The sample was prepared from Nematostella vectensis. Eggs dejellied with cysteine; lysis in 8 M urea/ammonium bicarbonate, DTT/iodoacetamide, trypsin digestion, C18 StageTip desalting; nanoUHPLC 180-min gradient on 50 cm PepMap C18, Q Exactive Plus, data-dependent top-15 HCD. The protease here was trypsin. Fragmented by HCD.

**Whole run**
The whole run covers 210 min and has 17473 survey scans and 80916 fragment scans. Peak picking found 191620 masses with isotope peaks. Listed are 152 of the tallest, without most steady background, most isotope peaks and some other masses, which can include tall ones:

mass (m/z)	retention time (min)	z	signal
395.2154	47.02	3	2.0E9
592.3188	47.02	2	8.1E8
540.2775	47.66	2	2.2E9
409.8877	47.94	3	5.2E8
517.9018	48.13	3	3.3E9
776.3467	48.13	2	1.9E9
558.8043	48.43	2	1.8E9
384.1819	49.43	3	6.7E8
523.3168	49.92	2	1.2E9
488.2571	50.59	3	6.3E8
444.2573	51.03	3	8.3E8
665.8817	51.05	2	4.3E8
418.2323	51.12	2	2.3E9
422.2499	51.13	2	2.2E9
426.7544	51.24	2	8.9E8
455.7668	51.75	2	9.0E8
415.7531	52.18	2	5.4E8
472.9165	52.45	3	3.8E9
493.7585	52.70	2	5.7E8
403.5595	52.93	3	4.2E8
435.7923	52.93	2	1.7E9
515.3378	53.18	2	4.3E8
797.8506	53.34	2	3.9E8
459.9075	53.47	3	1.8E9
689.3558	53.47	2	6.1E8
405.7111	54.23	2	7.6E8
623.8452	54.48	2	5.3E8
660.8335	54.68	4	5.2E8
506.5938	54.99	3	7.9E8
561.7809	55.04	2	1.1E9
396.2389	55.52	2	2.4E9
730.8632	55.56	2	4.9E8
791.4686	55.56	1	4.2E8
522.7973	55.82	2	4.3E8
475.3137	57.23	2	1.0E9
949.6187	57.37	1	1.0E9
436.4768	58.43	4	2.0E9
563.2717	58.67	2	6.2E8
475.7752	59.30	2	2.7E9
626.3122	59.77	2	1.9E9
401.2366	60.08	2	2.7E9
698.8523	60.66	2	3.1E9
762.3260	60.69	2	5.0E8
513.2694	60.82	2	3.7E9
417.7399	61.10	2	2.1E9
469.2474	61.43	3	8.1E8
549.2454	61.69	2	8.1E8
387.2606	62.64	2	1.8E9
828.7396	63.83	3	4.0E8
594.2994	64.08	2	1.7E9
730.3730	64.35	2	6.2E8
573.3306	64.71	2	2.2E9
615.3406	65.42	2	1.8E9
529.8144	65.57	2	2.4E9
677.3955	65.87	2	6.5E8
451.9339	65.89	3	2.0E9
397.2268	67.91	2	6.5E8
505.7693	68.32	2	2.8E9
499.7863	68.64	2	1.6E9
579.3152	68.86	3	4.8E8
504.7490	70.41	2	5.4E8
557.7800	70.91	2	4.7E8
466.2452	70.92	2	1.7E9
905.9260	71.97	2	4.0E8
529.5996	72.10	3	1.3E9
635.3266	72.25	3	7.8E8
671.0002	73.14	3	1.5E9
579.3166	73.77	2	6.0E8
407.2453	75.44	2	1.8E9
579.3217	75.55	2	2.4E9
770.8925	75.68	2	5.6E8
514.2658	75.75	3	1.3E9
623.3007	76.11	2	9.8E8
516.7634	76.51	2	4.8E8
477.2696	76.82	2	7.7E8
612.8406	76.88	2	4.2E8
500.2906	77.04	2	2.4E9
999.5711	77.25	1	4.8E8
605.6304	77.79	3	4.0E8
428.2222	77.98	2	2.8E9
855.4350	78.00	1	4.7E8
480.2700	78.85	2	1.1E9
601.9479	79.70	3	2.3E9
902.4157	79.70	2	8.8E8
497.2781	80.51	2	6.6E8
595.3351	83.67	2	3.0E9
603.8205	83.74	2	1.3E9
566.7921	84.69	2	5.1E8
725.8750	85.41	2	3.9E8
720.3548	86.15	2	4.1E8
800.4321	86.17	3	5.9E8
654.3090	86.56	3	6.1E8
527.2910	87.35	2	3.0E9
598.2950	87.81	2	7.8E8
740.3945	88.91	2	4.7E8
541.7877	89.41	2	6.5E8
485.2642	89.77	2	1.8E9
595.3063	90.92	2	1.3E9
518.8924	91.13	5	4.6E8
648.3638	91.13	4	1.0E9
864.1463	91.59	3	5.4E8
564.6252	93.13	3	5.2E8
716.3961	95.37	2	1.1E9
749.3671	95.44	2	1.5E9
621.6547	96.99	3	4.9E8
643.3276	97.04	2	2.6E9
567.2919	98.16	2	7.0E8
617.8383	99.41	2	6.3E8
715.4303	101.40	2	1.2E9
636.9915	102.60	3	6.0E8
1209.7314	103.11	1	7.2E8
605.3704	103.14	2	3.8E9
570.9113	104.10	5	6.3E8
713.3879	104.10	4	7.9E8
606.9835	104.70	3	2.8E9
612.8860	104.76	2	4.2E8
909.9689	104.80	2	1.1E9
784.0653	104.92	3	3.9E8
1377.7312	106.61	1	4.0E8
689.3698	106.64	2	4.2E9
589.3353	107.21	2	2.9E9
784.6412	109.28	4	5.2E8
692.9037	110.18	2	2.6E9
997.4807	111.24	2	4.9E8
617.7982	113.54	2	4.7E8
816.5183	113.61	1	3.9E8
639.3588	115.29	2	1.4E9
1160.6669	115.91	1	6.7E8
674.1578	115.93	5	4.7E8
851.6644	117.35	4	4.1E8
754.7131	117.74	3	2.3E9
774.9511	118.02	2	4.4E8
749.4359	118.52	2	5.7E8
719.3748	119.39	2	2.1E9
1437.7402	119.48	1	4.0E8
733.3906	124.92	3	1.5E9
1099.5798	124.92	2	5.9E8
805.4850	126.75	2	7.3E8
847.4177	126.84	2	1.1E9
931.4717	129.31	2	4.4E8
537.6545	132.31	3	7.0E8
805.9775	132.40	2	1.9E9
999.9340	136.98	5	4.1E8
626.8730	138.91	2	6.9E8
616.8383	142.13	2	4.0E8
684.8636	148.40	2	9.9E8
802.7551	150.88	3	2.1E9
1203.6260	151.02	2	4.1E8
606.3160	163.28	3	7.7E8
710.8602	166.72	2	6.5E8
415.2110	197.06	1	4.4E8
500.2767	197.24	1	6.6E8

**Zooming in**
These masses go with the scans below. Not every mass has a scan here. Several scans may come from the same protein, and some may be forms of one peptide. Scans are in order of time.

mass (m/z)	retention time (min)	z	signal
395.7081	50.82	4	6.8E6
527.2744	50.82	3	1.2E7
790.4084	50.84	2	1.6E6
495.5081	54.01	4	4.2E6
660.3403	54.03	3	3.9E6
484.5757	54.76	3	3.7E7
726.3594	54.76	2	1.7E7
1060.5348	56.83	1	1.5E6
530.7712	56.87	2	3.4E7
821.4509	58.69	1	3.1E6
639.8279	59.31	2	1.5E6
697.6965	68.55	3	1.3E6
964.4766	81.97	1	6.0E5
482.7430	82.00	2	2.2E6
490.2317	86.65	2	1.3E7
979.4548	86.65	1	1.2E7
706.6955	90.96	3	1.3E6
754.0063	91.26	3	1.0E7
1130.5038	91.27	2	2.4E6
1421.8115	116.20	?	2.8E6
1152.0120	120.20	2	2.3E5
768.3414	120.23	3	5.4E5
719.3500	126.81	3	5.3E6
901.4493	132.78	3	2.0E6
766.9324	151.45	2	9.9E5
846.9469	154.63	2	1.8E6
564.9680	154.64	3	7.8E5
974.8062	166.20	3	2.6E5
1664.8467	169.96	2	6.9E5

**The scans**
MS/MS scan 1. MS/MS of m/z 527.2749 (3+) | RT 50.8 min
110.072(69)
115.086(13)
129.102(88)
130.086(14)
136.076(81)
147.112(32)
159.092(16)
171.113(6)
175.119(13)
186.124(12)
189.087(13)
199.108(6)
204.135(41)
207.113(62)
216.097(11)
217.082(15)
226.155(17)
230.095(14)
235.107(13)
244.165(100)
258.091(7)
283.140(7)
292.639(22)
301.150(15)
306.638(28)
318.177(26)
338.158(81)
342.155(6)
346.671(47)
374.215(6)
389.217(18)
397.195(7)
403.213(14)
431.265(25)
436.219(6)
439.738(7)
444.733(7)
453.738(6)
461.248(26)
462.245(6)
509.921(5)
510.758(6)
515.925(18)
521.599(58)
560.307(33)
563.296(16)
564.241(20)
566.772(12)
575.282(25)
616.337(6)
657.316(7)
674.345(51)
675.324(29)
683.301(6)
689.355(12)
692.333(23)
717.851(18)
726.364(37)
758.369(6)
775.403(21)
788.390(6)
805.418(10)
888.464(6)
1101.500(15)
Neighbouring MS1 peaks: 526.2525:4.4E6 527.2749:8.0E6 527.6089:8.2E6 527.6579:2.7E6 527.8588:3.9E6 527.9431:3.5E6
Explained peaks: 147.11 [y1] | 204.14 [y2] | 318.18 [y3] | 431.27 [y4] | 560.31 [y5] | 674.35 [y6] | 775.40 [y7] | 888.46 [y8] | 566.77 [y10^2] | 726.36 [y12^2] | 692.33 [b5] | 346.67 [b5^2] | 805.42 [b6] | 403.21 [b6^2] | 453.74 [b7^2] | 510.76 [b8^2] | 575.28 [b9^2] | 129.10 [y1-H2O] | 130.09 [y1-NH3] | 186.12 [y2-H2O] | 301.15 [y3-NH3] | 657.32 [y6-NH3] | 758.37 [y7-NH3] | 717.85 [y12-NH3^2] | 338.16 [b5-NH3^2] | 788.39 [b6-NH3] | 444.73 [b7-H2O^2] | 521.60 [p-NH3^3] | 216.10 [int. TN] | 564.24 [int. YRED] | 136.08 [immonium Y]
Peptide: KYREDITNELNGK - 0.99
Source protein: 14-3-3 domain-containing protein (NEMVEDRAFT_v1g165473, A7S252)

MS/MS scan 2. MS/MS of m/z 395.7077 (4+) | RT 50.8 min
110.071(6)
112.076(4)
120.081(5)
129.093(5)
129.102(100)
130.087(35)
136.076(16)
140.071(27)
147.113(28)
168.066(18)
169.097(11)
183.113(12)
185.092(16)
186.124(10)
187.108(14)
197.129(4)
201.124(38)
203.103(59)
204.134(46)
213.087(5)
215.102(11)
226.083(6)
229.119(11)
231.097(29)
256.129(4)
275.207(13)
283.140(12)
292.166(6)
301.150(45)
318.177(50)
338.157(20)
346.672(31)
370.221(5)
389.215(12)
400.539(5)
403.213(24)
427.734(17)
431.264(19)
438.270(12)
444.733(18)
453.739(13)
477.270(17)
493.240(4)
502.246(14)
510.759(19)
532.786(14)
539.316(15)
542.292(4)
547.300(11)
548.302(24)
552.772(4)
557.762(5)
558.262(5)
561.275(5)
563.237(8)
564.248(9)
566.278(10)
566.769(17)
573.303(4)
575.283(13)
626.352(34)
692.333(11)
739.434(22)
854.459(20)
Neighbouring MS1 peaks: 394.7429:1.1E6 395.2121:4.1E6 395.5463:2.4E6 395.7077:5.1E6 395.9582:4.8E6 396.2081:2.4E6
The same neutral mass as scan 1, in a different charge state and at about the same time. The peaks in common include scan 1's b6^2, b7^2, b8^2, b9^2, y1, y2, y3 and y4.
Explained peaks: 147.11 [y1] | 204.13 [y2] | 318.18 [y3] | 431.26 [y4] | 292.17 [b2] | 692.33 [b5] | 346.67 [b5^2] | 403.21 [b6^2] | 453.74 [b7^2] | 510.76 [b8^2] | 575.28 [b9^2] | 129.10 [y1-H2O] | 130.09 [y1-NH3] | 186.12 [y2-H2O] | 187.11 [y2-NH3] | 301.15 [y3-NH3] | 542.29 [y5-H2O] | 558.26 [y10-NH3^2] | 338.16 [b5-NH3^2] | 444.73 [b7-H2O^2] | 502.25 [b8-NH3^2] | 566.28 [b9-H2O^2] | 201.12 [int. DI-CO] | 229.12 [int. DI] | 136.08 [immonium Y]
Peptide: KYREDITNELNGK - 0.99
Source protein: 14-3-3 domain-containing protein (NEMVEDRAFT_v1g165473, A7S252)

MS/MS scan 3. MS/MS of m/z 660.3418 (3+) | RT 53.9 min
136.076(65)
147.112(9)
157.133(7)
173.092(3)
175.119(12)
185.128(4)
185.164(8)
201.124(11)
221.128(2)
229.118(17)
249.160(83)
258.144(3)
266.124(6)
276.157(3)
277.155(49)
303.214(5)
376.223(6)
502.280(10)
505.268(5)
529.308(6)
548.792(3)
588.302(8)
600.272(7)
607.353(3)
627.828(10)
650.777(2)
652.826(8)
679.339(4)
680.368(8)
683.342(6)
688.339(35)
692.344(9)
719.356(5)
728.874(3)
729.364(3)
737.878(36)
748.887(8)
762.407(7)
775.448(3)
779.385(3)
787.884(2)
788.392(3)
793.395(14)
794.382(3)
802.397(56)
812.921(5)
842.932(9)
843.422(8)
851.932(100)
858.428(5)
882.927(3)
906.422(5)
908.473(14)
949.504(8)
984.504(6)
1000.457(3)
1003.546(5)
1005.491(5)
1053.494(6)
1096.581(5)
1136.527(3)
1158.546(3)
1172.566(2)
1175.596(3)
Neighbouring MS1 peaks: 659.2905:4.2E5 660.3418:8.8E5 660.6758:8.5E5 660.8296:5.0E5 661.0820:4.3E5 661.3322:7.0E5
Explained peaks: 147.11 [y1] | 276.16 [y2] | 1003.55 [y8] | 502.28 [y8^2] | 1175.60 [y10] | 588.30 [y10^2] | 652.83 [y11^2] | 688.34 [y12^2] | 737.88 [y13^2] | 802.40 [y14^2] | 851.93 [y15^2] | 908.47 [y16^2] | 277.16 [b2] | 376.22 [b3] | 505.27 [b4] | 258.14 [y2-H2O] | 679.34 [y12-H2O^2] | 728.87 [y13-H2O^2] | 729.36 [y13-NH3^2] | 793.40 [y14-H2O^2] | 842.93 [y15-H2O^2] | 843.42 [b8-H2O] | 249.16 [a2] | 201.12 [int. VE-CO] | 229.12 [int. VE] | 136.08 [immonium Y]
Peptide: YLVEVAEGDSRKENIEK - 0.99
Source protein: 14-3-3 domain-containing protein (NEMVEDRAFT_v1g165473, A7S252)

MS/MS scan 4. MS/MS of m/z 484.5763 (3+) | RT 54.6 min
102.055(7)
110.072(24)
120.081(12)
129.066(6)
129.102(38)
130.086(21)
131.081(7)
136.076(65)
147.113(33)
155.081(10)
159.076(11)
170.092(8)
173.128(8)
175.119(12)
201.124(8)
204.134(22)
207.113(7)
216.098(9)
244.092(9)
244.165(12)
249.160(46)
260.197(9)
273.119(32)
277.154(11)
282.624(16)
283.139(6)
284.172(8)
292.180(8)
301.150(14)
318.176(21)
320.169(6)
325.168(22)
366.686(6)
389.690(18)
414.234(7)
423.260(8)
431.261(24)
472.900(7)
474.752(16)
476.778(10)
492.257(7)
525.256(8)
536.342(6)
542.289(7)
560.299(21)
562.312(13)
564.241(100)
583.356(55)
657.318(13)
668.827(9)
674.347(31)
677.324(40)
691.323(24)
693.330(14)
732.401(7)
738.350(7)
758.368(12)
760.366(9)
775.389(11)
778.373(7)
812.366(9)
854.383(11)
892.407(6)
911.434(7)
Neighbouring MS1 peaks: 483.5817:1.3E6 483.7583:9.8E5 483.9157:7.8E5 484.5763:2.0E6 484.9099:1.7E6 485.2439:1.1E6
Relative to scan 2, this peptide measures about 128.09 Da lighter. Shared peaks include that scan's y1, y2, y3 and y4. Moved by the same mass, divided by the ion's charge: that scan's b5 to 564.24 (b4 here), b5^2 to 282.62 (b4^2 here), b7^2 to 389.69 (b6^2 here).
Explained peaks: 147.11 [y1] | 204.13 [y2] | 318.18 [y3] | 431.26 [y4] | 560.30 [y5] | 674.35 [y6] | 775.39 [y7] | 320.17 [b2] | 564.24 [b4] | 282.62 [b4^2] | 677.32 [b5] | 778.37 [b6] | 389.69 [b6^2] | 892.41 [b7] | 129.10 [y1-H2O] | 130.09 [y1-NH3] | 301.15 [y3-NH3] | 414.23 [y4-NH3] | 542.29 [y5-H2O] | 657.32 [y6-NH3] | 758.37 [y7-NH3] | 760.37 [b6-H2O] | 292.18 [a2] | 216.10 [int. TN] | 244.09 [int. NE] | 102.06 [immonium E] | 136.08 [immonium Y]
Peptide: YREDITNELNGK - 0.99
Source protein: 14-3-3 domain-containing protein (NEMVEDRAFT_v1g165473, A7S252)

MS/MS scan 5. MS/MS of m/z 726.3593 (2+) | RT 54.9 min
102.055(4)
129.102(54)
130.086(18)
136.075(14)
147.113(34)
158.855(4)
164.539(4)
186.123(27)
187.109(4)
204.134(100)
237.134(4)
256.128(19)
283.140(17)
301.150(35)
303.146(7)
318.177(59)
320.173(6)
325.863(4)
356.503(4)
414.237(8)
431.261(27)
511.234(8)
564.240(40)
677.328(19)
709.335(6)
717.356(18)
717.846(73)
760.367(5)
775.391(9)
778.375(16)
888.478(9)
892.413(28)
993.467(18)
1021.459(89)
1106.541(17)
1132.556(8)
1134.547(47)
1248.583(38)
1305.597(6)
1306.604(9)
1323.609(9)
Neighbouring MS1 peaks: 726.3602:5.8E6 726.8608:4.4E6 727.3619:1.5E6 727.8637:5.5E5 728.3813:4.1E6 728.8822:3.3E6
Same neutral mass as scan 4, in a different charge state and at about the same time. Shared peaks include that scan's b5, b6, b7, y1, y2, y3, y4 and y7.
Explained peaks: 147.11 [y1] | 204.13 [y2] | 318.18 [y3] | 431.26 [y4] | 775.39 [y7] | 888.48 [y8] | 1132.56 [y10] | 320.17 [b2] | 564.24 [b4] | 677.33 [b5] | 778.38 [b6] | 892.41 [b7] | 1021.46 [b8] | 511.23 [b8^2] | 1134.55 [b9] | 1248.58 [b10] | 1305.60 [b11] | 129.10 [y1-H2O] | 130.09 [y1-NH3] | 186.12 [y2-H2O] | 187.11 [y2-NH3] | 301.15 [y3-NH3] | 414.24 [y4-NH3] | 303.15 [b2-NH3] | 760.37 [b6-H2O] | 993.47 [a8] | 1106.54 [a9] | 717.36 [p-H2O^2] | 717.85 [p-NH3^2] | 102.06 [immonium E] | 136.08 [immonium Y]
Peptide: YREDITNELNGK - 0.99
Source protein: 14-3-3 domain-containing protein (NEMVEDRAFT_v1g165473, A7S252)

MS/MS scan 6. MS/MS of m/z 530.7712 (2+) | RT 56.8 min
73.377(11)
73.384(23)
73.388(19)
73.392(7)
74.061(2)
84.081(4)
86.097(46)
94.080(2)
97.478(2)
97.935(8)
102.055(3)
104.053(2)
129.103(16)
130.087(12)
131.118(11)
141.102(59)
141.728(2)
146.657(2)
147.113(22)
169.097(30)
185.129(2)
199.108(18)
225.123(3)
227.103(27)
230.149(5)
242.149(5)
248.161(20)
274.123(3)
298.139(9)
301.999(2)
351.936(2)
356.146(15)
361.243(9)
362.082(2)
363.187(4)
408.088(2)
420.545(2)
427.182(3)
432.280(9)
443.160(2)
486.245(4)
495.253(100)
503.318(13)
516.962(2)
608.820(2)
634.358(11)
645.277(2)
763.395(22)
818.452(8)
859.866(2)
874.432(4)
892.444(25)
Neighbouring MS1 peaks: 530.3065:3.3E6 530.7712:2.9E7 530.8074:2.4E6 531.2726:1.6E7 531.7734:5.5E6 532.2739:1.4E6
Explained peaks: 147.11 [y1] | 248.16 [y2] | 361.24 [y3] | 432.28 [y4] | 503.32 [y5] | 634.36 [y6] | 763.40 [y7] | 892.44 [y8] | 495.25 [y9^2] | 169.10 [b2] | 298.14 [b3] | 427.18 [b4] | 129.10 [y1-H2O] | 130.09 [y1-NH3] | 230.15 [y2-H2O] | 874.43 [y8-H2O] | 486.25 [y9-H2O^2] | 141.10 [a2] | 185.13 [int. AL] | 199.11 [int. PE-CO] | 227.10 [int. PE] | 274.12 [int. MAA] | 356.15 [int. PEE] | 74.06 [immonium T] | 84.08 [immonium K-NH3] | 86.10 [immonium L/I] | 102.06 [immonium E] | 104.05 [immonium M]
Peptide: APEEMAALTK - 0.99
Source protein: 14-3-3 domain-containing protein (NEMVEDRAFT_v1g165473, A7S252)

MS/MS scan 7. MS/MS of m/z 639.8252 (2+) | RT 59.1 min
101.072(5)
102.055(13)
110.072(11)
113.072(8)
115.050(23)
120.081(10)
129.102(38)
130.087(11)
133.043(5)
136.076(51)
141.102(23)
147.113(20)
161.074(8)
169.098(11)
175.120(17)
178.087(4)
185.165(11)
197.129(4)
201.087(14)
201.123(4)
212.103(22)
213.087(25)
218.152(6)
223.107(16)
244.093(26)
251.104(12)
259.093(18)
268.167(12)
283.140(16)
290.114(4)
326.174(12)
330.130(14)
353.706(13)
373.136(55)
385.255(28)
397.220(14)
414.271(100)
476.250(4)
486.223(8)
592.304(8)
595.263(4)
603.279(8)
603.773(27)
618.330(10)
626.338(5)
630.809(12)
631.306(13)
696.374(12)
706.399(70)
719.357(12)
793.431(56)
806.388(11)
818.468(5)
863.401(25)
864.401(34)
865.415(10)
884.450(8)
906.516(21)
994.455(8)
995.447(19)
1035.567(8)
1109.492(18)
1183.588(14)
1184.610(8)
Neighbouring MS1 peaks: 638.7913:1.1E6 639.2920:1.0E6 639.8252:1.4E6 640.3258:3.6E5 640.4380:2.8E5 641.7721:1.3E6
Explained peaks: 175.12 [y1] | 385.26 [y3] | 706.40 [y6] | 353.71 [y6^2] | 793.43 [y7] | 397.22 [y7^2] | 906.52 [y8] | 1035.57 [y9] | 115.05 [b1] | 244.09 [b2] | 373.14 [b3] | 486.22 [b4] | 102.06 [immonium E] | 110.07 [immonium H]
Peptide: [+43.0058]-AEELSPSHPIR - 0.85
Source protein: 14-3-3 domain-containing protein (NEMVEDRAFT_v1g165473, A7S252)

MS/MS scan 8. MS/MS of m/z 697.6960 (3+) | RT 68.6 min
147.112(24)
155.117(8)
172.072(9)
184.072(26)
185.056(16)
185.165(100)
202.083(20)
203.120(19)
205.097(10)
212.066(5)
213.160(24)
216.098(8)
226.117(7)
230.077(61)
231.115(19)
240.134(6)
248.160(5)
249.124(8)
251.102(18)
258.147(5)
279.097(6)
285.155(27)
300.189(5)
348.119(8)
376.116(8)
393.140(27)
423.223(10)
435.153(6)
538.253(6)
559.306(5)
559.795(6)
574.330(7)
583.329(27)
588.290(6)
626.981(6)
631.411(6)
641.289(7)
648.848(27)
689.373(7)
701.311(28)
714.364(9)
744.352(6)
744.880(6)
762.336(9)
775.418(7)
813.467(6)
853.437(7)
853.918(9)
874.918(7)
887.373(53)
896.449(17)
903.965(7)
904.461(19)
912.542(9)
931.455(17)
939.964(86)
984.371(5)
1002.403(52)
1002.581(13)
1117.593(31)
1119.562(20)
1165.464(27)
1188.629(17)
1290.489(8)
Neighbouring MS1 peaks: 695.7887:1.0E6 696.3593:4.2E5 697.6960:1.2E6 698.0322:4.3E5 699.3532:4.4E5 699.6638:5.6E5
Explained peaks: 147.11 [y1] | 631.41 [y6] | 1117.59 [y10] | 559.31 [y10^2] | 1188.63 [y11] | 896.45 [y16^2] | 939.96 [y17^2] | 626.98 [y17^3] | 213.16 [b2] | 300.19 [b3] | 931.46 [y17-NH3^2] | 185.17 [a2] | 348.12 [int. SME] | 435.15 [int. SSME]
Peptide: VISSMEQKAPEEMAALTKK - 0.90
Source protein: 14-3-3 domain-containing protein (NEMVEDRAFT_v1g165473, A7S252)
Probably mixed in: NDYDGEYDFEK [z=2] - 230.08 [b2] | 393.14 [b3] | 423.22 [y3] | 538.25 [y4] | 701.31 [y5] | 887.37 [y7] | 1002.40 [y8] | 1165.46 [y9]

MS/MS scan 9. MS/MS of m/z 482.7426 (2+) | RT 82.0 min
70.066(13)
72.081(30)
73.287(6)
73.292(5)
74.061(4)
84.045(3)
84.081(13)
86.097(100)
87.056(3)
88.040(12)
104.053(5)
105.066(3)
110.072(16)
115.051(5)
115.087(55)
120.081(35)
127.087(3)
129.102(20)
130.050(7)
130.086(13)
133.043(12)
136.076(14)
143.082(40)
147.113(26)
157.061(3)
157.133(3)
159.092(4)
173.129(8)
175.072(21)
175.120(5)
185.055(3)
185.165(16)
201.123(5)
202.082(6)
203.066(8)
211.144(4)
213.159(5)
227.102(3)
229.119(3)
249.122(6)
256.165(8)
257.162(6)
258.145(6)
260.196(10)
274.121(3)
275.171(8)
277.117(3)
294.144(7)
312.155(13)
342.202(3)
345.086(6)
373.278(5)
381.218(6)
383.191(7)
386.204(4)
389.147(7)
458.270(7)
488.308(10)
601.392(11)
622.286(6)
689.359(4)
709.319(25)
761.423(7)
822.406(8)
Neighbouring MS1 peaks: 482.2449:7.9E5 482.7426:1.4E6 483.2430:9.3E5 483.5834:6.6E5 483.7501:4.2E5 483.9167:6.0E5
Explained peaks: 147.11 [y1] | 275.17 [y2] | 622.29 [y5] | 709.32 [y6] | 822.41 [y7] | 143.08 [b1] | 256.17 [b2] | 129.10 [y1-H2O] | 130.09 [y1-NH3] | 257.16 [y2-H2O] | 258.15 [y2-NH3] | 386.20 [y3-H2O] | 115.09 [a1] | 157.06 [int. SS-H2O] | 173.13 [int. IS-CO] | 175.07 [int. SS] | 201.12 [int. IS] | 389.15 [int. MEQ] | 72.08 [immonium V] | 84.05 [immonium E-H2O] | 84.08 [immonium K-NH3] | 86.10 [immonium L/I] | 104.05 [immonium M]
Peptide: [+43.0058]-VISSMEQK - 0.90
Source protein: 14-3-3 domain-containing protein (NEMVEDRAFT_v1g165473, A7S252)

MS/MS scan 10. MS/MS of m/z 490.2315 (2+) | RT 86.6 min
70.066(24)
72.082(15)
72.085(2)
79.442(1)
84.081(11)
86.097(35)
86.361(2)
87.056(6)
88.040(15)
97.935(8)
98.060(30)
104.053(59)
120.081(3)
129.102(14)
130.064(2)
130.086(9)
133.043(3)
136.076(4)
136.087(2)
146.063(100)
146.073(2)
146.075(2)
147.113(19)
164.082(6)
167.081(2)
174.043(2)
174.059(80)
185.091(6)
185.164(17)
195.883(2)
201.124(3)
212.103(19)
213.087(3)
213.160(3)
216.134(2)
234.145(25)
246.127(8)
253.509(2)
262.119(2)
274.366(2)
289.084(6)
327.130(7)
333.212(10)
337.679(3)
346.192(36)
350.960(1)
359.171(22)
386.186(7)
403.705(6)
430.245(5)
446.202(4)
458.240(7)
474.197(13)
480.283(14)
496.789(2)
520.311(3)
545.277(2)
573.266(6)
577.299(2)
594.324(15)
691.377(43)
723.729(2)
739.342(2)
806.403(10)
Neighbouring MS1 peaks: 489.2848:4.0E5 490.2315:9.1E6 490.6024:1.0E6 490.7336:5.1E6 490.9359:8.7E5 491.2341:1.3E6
Explained peaks: 147.11 [y1] | 234.15 [y2] | 333.21 [y3] | 480.28 [y4] | 594.32 [y5] | 691.38 [y6] | 346.19 [y6^2] | 806.40 [y7] | 403.71 [y7^2] | 174.06 [b1] | 289.08 [b2] | 129.10 [y1-H2O] | 130.09 [y1-NH3] | 216.13 [y2-H2O] | 577.30 [y5-NH3] | 337.68 [y6-NH3^2] | 146.06 [a1] | 185.09 [int. DP-CO] | 212.10 [int. PN] | 213.09 [int. DP] | 262.12 [int. NF] | 327.13 [int. DPN] | 359.17 [int. PNF] | 458.24 [int. PNFV] | 474.20 [int. DPNF] | 70.07 [immonium P] | 72.08 [immonium V] | 84.08 [immonium K-NH3] | 87.06 [immonium N] | 88.04 [immonium D] | 104.05 [immonium M] | 120.08 [immonium F]
Peptide: [+42.0106]-MDPNFVSK - 0.99
Source protein: 14-3-3 domain-containing protein (NEMVEDRAFT_v1g165473, A7S252)

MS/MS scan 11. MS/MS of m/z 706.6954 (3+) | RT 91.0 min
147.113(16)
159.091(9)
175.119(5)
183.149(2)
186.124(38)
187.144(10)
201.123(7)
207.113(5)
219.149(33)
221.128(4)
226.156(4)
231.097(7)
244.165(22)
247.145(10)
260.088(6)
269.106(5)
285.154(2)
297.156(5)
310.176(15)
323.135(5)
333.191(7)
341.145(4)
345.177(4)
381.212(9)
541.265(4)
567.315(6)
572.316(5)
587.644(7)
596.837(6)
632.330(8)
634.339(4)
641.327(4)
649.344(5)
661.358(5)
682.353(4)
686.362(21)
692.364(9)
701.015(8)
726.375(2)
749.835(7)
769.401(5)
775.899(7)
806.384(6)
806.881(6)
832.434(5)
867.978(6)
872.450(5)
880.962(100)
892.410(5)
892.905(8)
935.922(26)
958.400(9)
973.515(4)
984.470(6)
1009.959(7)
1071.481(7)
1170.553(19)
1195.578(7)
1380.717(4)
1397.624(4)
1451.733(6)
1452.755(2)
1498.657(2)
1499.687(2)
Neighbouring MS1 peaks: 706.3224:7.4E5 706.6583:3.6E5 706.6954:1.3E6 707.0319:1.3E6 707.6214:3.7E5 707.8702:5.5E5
Explained peaks: 147.11 [y1] | 310.18 [y2] | 381.21 [y3] | 567.32 [y5] | 596.84 [y10^2] | 661.36 [y11^2] | 775.90 [y13^2] | 832.43 [y14^2] | 880.96 [y15^2] | 587.64 [y15^3] | 973.52 [y17^2] | 682.35 [b6] | 872.45 [y15-NH3^2] | 341.15 [b3-NH3] | 701.02 [p-NH3^3]
Peptide: [+43.0058]-EGKPLNDEERNLLSVAYK - 0.85
Source protein: 14-3-3 domain-containing protein (NEMVEDRAFT_v1g165473, A7S252)

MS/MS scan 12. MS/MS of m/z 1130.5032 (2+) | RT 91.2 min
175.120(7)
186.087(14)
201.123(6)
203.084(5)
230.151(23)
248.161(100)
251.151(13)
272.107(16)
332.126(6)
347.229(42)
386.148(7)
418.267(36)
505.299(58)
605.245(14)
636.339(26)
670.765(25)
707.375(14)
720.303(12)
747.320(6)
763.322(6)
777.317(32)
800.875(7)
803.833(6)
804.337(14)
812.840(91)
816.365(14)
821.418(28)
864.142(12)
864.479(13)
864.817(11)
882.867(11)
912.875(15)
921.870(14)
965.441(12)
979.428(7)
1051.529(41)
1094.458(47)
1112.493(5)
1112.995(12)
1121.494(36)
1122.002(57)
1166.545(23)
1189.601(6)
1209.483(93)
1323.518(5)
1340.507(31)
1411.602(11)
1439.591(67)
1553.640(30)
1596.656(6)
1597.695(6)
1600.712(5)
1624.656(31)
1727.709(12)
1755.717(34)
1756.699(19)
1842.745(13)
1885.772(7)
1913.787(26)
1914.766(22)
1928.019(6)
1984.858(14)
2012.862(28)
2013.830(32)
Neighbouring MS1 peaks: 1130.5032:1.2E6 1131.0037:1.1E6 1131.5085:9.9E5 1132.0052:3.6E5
Explained peaks: 248.16 [y2] | 347.23 [y3] | 418.27 [y4] | 505.30 [y5] | 636.34 [y6] | 707.38 [y7] | 821.42 [y8] | 1051.53 [y10] | 1166.55 [y11] | 800.88 [y14^2] | 203.08 [b2] | 332.13 [b3] | 816.37 [b7] | 979.43 [b8] | 1094.46 [b9] | 1209.48 [b10] | 605.25 [b10^2] | 1340.51 [b11] | 670.77 [b11^2] | 1439.59 [b12] | 720.30 [b12^2] | 1553.64 [b13] | 777.32 [b13^2] | 1624.66 [b14] | 812.84 [b14^2] | 1755.72 [b15] | 1842.75 [b16] | 921.87 [b16^2] | 1913.79 [b17] | 2012.86 [b18] | 230.15 [y2-H2O] | 803.83 [b14-H2O^2] | 804.34 [b14-NH3^2] | 912.88 [b16-H2O^2] | 1411.60 [a12] | 1727.71 [a15] | 1984.86 [a18] | 1121.49 [p-H2O^2] | 1122.00 [p-NH3^2] | 186.09 [int. NA] | 201.12 [int. VT]
Peptide: MAEQAERYDDMVNAMSAVTK - 0.99
Source protein: 14-3-3 domain-containing protein (NEMVEDRAFT_v1g165473, A7S252)

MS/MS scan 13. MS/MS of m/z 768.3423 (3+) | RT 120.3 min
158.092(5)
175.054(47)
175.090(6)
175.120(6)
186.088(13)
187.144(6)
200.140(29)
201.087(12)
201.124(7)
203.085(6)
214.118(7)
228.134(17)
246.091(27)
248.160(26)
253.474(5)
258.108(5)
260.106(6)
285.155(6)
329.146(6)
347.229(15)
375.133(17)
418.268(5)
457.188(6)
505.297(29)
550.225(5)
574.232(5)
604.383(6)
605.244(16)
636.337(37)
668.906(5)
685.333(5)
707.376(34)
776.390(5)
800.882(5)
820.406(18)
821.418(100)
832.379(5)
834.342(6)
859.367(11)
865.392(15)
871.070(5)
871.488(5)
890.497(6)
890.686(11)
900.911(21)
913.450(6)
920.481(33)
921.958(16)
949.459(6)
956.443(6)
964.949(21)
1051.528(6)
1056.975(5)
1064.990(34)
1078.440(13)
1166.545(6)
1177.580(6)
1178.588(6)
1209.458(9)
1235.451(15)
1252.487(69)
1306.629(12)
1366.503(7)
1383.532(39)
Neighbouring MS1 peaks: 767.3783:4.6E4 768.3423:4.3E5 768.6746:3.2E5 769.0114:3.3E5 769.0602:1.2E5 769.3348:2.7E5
Relative to scan 12, the neutral mass is about 43.01 Da heavier. Shared peaks include that scan's y4, y5, y6, y7, y8, y10, y11 and y14^2. Shifted by that mass: that scan's b2 to 246.09, b3 to 375.13, b7 to 859.37, b10 to 1252.49, b11 to 1383.53.
Explained peaks: 248.16 [y2] | 347.23 [y3] | 418.27 [y4] | 505.30 [y5] | 636.34 [y6] | 707.38 [y7] | 821.42 [y8] | 920.48 [y9] | 1051.53 [y10] | 1166.55 [y11] | 800.88 [y14^2] | 865.39 [y15^2] | 900.91 [y16^2] | 964.95 [y17^2] | 1064.99 [y19^2] | 175.05 [b1] | 246.09 [b2] | 375.13 [b3] | 574.23 [b5] | 859.37 [b7] | 1252.49 [b10] | 1383.53 [b11] | 834.34 [b14^2] | 201.12 [y4-NH3^2] | 956.44 [y17-NH3^2] | 1235.45 [b10-NH3] | 1366.50 [b11-NH3] | 158.09 [int. NA-CO] | 175.09 [int. AM-CO] | 186.09 [int. NA] | 201.09 [int. AE] | 203.09 [int. AM] | 214.12 [int. VN] | 258.11 [int. EQ] | 285.16 [int. VNA] | 329.15 [int. AEQ] | 550.23 [int. RYDD]
Peptide: [+43.0058]-MAEQAERYDDMVNAMSAVTK - 0.90
Source protein: 14-3-3 domain-containing protein (NEMVEDRAFT_v1g165473, A7S252)

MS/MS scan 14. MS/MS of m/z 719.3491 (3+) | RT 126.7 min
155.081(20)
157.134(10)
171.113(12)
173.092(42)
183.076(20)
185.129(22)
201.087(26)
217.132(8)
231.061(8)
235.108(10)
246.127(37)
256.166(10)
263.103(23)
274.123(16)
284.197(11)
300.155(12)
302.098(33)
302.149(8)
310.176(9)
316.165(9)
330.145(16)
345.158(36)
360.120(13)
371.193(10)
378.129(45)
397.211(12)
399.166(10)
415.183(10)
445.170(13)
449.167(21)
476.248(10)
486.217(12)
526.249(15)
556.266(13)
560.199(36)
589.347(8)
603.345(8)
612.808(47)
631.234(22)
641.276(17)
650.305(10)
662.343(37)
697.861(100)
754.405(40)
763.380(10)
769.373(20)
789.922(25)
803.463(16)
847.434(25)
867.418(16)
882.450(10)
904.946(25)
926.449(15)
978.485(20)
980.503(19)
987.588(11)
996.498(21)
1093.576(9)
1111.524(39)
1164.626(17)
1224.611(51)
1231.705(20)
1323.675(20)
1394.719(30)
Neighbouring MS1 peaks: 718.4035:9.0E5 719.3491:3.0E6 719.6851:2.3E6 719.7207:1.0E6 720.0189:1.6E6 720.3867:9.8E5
Explained peaks: 310.18 [y2] | 397.21 [y3] | 526.25 [y4] | 641.28 [y5] | 769.37 [y6] | 882.45 [y7] | 996.50 [y8] | 1111.52 [y9] | 556.27 [y9^2] | 1224.61 [y10] | 612.81 [y10^2] | 1323.68 [y11] | 662.34 [y11^2] | 1394.72 [y12] | 697.86 [y12^2] | 754.41 [y13^2] | 789.92 [y14^2] | 847.43 [y15^2] | 904.95 [y16^2] | 978.49 [y17^2] | 201.09 [b2] | 183.08 [b2-H2O] | 330.15 [b3-H2O] | 445.17 [b4-H2O] | 560.20 [b5-H2O] | 631.23 [b6-H2O] | 173.09 [a2] | 157.13 [int. AI-CO] | 171.11 [int. AV] | 185.13 [int. AI] | 231.06 [int. DD] | 235.11 [int. FD-CO] | 256.17 [int. AIA] | 263.10 [int. FD] | 284.20 [int. IAV] | 300.16 [int. DAI] | 302.10 [int. DDA] | 371.19 [int. DAIA] | 378.13 [int. FDD] | 415.18 [int. DDAI] | 449.17 [int. AFDD]
Peptide: EAFDDAIAVLDNLKDESYK - 0.99
Source protein: 14-3-3 domain-containing protein (NEMVEDRAFT_v1g165473, A7S252)
Probably mixed in: C[+57.0215]LALLDYLTNNK [z=2] - 274.12 [b2] | 345.16 [b3] | 476.25 [y4] | 867.42 [y7] | 980.50 [y8] | 1164.63 [y10]

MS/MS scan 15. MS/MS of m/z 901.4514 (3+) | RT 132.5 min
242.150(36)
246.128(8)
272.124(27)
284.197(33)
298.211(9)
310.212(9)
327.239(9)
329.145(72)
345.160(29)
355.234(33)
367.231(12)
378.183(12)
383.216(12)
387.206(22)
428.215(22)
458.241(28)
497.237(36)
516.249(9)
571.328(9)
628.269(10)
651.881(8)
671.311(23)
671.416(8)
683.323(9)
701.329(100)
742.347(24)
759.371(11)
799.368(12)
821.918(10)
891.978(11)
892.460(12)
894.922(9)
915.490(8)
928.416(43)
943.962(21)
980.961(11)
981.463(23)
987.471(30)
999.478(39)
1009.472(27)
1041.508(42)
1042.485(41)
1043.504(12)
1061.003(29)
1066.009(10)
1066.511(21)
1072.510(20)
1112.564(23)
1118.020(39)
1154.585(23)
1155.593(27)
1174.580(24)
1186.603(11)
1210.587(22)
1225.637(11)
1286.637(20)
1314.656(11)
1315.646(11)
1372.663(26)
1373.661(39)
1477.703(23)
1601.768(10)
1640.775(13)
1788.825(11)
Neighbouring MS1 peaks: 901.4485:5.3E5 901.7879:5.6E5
Explained peaks: 378.18 [y3] | 701.33 [y6] | 1072.51 [y9] | 1314.66 [y11] | 1477.70 [y12] | 1640.78 [y13] | 943.96 [y15^2] | 987.47 [y16^2] | 1061.00 [y17^2] | 1118.02 [y18^2] | 1174.58 [y19^2] | 284.20 [b3] | 355.23 [b4] | 683.32 [y6-H2O] | 1286.64 [y22-NH3^2] | 1154.59 [b20-NH3^2] | 327.24 [a4] | 242.15 [int. GLA] | 298.21 [int. LAL] | 497.24 [int. SVFY]
Peptide: LGLALNFSVFYYEIENKPPEAC[+57.0215]K - 0.90
Source protein: 14-3-3 domain-containing protein (NEMVEDRAFT_v1g165473, A7S252)

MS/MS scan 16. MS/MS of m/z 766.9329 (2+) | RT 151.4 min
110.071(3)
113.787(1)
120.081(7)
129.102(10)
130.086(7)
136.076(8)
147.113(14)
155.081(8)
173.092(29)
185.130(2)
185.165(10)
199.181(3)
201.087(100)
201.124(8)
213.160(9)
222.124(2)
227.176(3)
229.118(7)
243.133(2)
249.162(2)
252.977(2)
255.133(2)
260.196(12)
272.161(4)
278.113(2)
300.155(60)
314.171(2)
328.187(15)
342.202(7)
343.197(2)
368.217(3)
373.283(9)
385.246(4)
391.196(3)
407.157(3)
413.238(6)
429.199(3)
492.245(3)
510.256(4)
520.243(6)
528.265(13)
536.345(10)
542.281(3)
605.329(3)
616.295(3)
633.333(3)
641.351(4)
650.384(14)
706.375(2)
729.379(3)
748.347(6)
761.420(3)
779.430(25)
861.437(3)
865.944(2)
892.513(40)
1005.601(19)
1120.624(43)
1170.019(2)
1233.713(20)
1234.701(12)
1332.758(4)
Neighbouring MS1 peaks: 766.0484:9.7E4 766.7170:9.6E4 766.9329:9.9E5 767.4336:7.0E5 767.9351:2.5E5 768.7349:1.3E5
Explained peaks: 147.11 [y1] | 260.20 [y2] | 373.28 [y3] | 536.35 [y4] | 650.38 [y5] | 779.43 [y6] | 892.51 [y7] | 1005.60 [y8] | 1120.62 [y9] | 1233.71 [y10] | 201.09 [b2] | 300.16 [b3] | 413.24 [b4] | 528.27 [b5] | 641.35 [b6] | 129.10 [y1-H2O] | 130.09 [y1-NH3] | 761.42 [y6-H2O] | 510.26 [b5-H2O] | 173.09 [a2] | 272.16 [a3] | 385.25 [a4] | 185.17 [int. VL-CO] | 199.18 [int. IL-CO] | 201.12 [int. EV-CO] | 213.16 [int. VL] | 227.18 [int. IL] | 229.12 [int. EV] | 243.13 [int. LE] | 278.11 [int. NY] | 328.19 [int. VLD] | 342.20 [int. EVL] | 391.20 [int. NYL] | 407.16 [int. ENY] | 520.24 [int. LENY] | 136.08 [immonium Y]
Peptide: AEVLDILENYLLK - 0.99
Source protein: 14-3-3 domain-containing protein (NEMVEDRAFT_v1g165473, A7S252)

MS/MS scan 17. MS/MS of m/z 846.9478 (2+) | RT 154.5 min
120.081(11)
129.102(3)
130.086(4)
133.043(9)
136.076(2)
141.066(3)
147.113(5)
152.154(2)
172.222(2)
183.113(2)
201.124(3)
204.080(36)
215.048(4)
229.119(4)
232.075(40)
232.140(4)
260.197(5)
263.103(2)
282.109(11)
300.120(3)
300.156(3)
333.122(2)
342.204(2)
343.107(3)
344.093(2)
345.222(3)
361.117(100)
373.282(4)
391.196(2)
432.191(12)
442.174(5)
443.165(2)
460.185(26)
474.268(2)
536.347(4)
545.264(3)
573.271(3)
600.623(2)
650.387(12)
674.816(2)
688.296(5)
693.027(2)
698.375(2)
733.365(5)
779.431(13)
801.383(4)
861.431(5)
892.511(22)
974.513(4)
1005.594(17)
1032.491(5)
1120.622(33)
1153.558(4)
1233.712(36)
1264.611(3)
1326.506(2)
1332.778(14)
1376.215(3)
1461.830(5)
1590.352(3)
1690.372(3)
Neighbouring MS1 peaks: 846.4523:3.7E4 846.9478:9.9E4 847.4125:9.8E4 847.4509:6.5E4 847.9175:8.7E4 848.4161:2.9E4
Relative to scan 16, this peptide measures about 160.03 Da heavier. The peaks in common include that scan's y3, y4, y5, y6, y7, y8, y9 and y10. Moved by the same mass: scan 16's b2 to 361.12 (b3 here), b3 to 460.19 (b4 here), b4 to 573.27 (b5 here), b5 to 688.30 (b6 here), b6 to 801.38 (b7 here).
Explained peaks: 147.11 [y1] | 260.20 [y2] | 373.28 [y3] | 536.35 [y4] | 650.39 [y5] | 779.43 [y6] | 892.51 [y7] | 1005.59 [y8] | 1120.62 [y9] | 1233.71 [y10] | 1332.78 [y11] | 1461.83 [y12] | 232.08 [b2] | 361.12 [b3] | 460.19 [b4] | 573.27 [b5] | 688.30 [b6] | 801.38 [b7] | 129.10 [y1-H2O] | 130.09 [y1-NH3] | 343.11 [b3-H2O] | 442.17 [b4-H2O] | 133.04 [a1] | 204.08 [a2] | 333.12 [a3] | 432.19 [a4] | 201.12 [int. EV-CO] | 229.12 [int. EV] | 300.16 [int. AEV] | 342.20 [int. EVL] | 391.20 [int. NYL] | 136.08 [immonium Y]
Peptide: C[+57.0215]AEVLDILENYLLK - 0.99
Source protein: 14-3-3 domain-containing protein (NEMVEDRAFT_v1g165473, A7S252)

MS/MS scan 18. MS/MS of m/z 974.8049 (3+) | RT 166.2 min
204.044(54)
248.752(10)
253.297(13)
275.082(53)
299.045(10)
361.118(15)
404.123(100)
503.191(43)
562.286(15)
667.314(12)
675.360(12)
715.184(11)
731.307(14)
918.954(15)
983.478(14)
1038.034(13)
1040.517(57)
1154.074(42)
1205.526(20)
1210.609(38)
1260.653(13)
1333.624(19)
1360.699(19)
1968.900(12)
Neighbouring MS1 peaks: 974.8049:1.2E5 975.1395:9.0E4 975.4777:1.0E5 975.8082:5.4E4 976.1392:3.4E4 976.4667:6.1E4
Explained peaks: 562.29 [y5] | 675.36 [y6] | 1205.53 [y11] | 1333.62 [y12] | 667.31 [y12^2] | 918.95 [y16^2] | 983.48 [y17^2] | 1154.07 [y20^2] | 1210.61 [y21^2] | 204.04 [b1] | 275.08 [b2] | 404.12 [b3] | 503.19 [b4] | 731.31 [b6]
Peptide: [+43.0058]-C[+57.0215]AEVLDILENYLLKDGQDDINTEAK - 0.90
Source protein: 14-3-3 domain-containing protein (NEMVEDRAFT_v1g165473, A7S252)

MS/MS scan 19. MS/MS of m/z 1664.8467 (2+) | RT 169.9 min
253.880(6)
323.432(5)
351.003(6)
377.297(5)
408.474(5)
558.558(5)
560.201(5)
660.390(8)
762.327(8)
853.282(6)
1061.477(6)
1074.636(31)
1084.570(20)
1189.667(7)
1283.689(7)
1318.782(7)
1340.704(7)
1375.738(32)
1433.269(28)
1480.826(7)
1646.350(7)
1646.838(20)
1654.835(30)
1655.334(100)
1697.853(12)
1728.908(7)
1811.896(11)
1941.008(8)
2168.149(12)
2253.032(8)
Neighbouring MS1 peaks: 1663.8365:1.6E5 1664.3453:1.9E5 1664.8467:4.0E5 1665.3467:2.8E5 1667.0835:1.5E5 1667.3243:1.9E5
Explained peaks: 660.39 [y5] | 1074.64 [y9] | 1189.67 [y10] | 1480.83 [y12] | 2168.15 [y18] | 1084.57 [y18^2] | 1283.69 [y22^2] | 1375.74 [y24^2] | 1433.27 [y25^2] | 762.33 [b7] | 560.20 [b5-H2O] | 1655.33 [p-H2O^2]
Peptide: EAFDDAIAVLDN[+0.9840]LKDESYKDSTLIMQLLR selected as M+1 - 0.90
Source protein: 14-3-3 domain-containing protein (NEMVEDRAFT_v1g165473, A7S252)

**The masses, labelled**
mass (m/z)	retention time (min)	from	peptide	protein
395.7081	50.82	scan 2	KYREDITNELNGK	14-3-3 domain-containing protein (A7S252)
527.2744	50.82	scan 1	KYREDITNELNGK	14-3-3 domain-containing protein (A7S252)
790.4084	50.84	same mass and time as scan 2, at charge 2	KYREDITNELNGK	14-3-3 domain-containing protein (A7S252)
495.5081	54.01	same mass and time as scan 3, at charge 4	YLVEVAEGDSRKENIEK	14-3-3 domain-containing protein (A7S252)
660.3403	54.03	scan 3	YLVEVAEGDSRKENIEK	14-3-3 domain-containing protein (A7S252)
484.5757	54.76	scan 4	YREDITNELNGK	14-3-3 domain-containing protein (A7S252)
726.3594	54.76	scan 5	YREDITNELNGK	14-3-3 domain-containing protein (A7S252)
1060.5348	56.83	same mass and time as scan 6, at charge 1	APEEMAALTK	14-3-3 domain-containing protein (A7S252)
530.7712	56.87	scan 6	APEEMAALTK	14-3-3 domain-containing protein (A7S252)
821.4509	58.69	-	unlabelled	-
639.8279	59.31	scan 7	[+43.0058]-AEELSPSHPIR	14-3-3 domain-containing protein (A7S252)
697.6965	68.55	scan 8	VISSMEQKAPEEMAALTKK	14-3-3 domain-containing protein (A7S252)
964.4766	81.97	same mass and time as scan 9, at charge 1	[+43.0058]-VISSMEQK	14-3-3 domain-containing protein (A7S252)
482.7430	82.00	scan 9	[+43.0058]-VISSMEQK	14-3-3 domain-containing protein (A7S252)
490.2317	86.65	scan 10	[+42.0106]-MDPNFVSK	14-3-3 domain-containing protein (A7S252)
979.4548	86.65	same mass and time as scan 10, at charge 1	[+42.0106]-MDPNFVSK	14-3-3 domain-containing protein (A7S252)
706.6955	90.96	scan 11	[+43.0058]-EGKPLNDEERNLLSVAYK	14-3-3 domain-containing protein (A7S252)
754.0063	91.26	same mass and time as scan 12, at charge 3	MAEQAERYDDMVNAMSAVTK	14-3-3 domain-containing protein (A7S252)
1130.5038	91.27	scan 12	MAEQAERYDDMVNAMSAVTK	14-3-3 domain-containing protein (A7S252)
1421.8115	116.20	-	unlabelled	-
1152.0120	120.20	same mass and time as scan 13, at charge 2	[+43.0058]-MAEQAERYDDMVNAMSAVTK	14-3-3 domain-containing protein (A7S252)
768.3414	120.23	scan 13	[+43.0058]-MAEQAERYDDMVNAMSAVTK	14-3-3 domain-containing protein (A7S252)
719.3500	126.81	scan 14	EAFDDAIAVLDNLKDESYK	14-3-3 domain-containing protein (A7S252)
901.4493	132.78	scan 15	LGLALNFSVFYYEIENKPPEAC[+57.0215]K	14-3-3 domain-containing protein (A7S252)
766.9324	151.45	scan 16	AEVLDILENYLLK	14-3-3 domain-containing protein (A7S252)
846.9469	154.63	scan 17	C[+57.0215]AEVLDILENYLLK	14-3-3 domain-containing protein (A7S252)
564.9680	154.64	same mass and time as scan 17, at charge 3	C[+57.0215]AEVLDILENYLLK	14-3-3 domain-containing protein (A7S252)
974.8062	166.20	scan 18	[+43.0058]-C[+57.0215]AEVLDILENYLLKDGQDDINTEAK	14-3-3 domain-containing protein (A7S252)
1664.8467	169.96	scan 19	EAFDDAIAVLDN[+0.9840]LKDESYKDSTLIMQLLR selected as M+1	14-3-3 domain-containing protein (A7S252)

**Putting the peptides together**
- Scans 1, 2, 3, 4, 5, 6, 7, 8, 9, 10, 11, 12, 13, 14, 15, 16, 17, 18 and 19: 16 peptides of 14-3-3 domain-containing protein (NEMVEDRAFT_v1g165473, A7S252). These scans cover residues 1-8, 20-57, 69-124, 137-153, 165-198 and 202-230 of its 248 residues.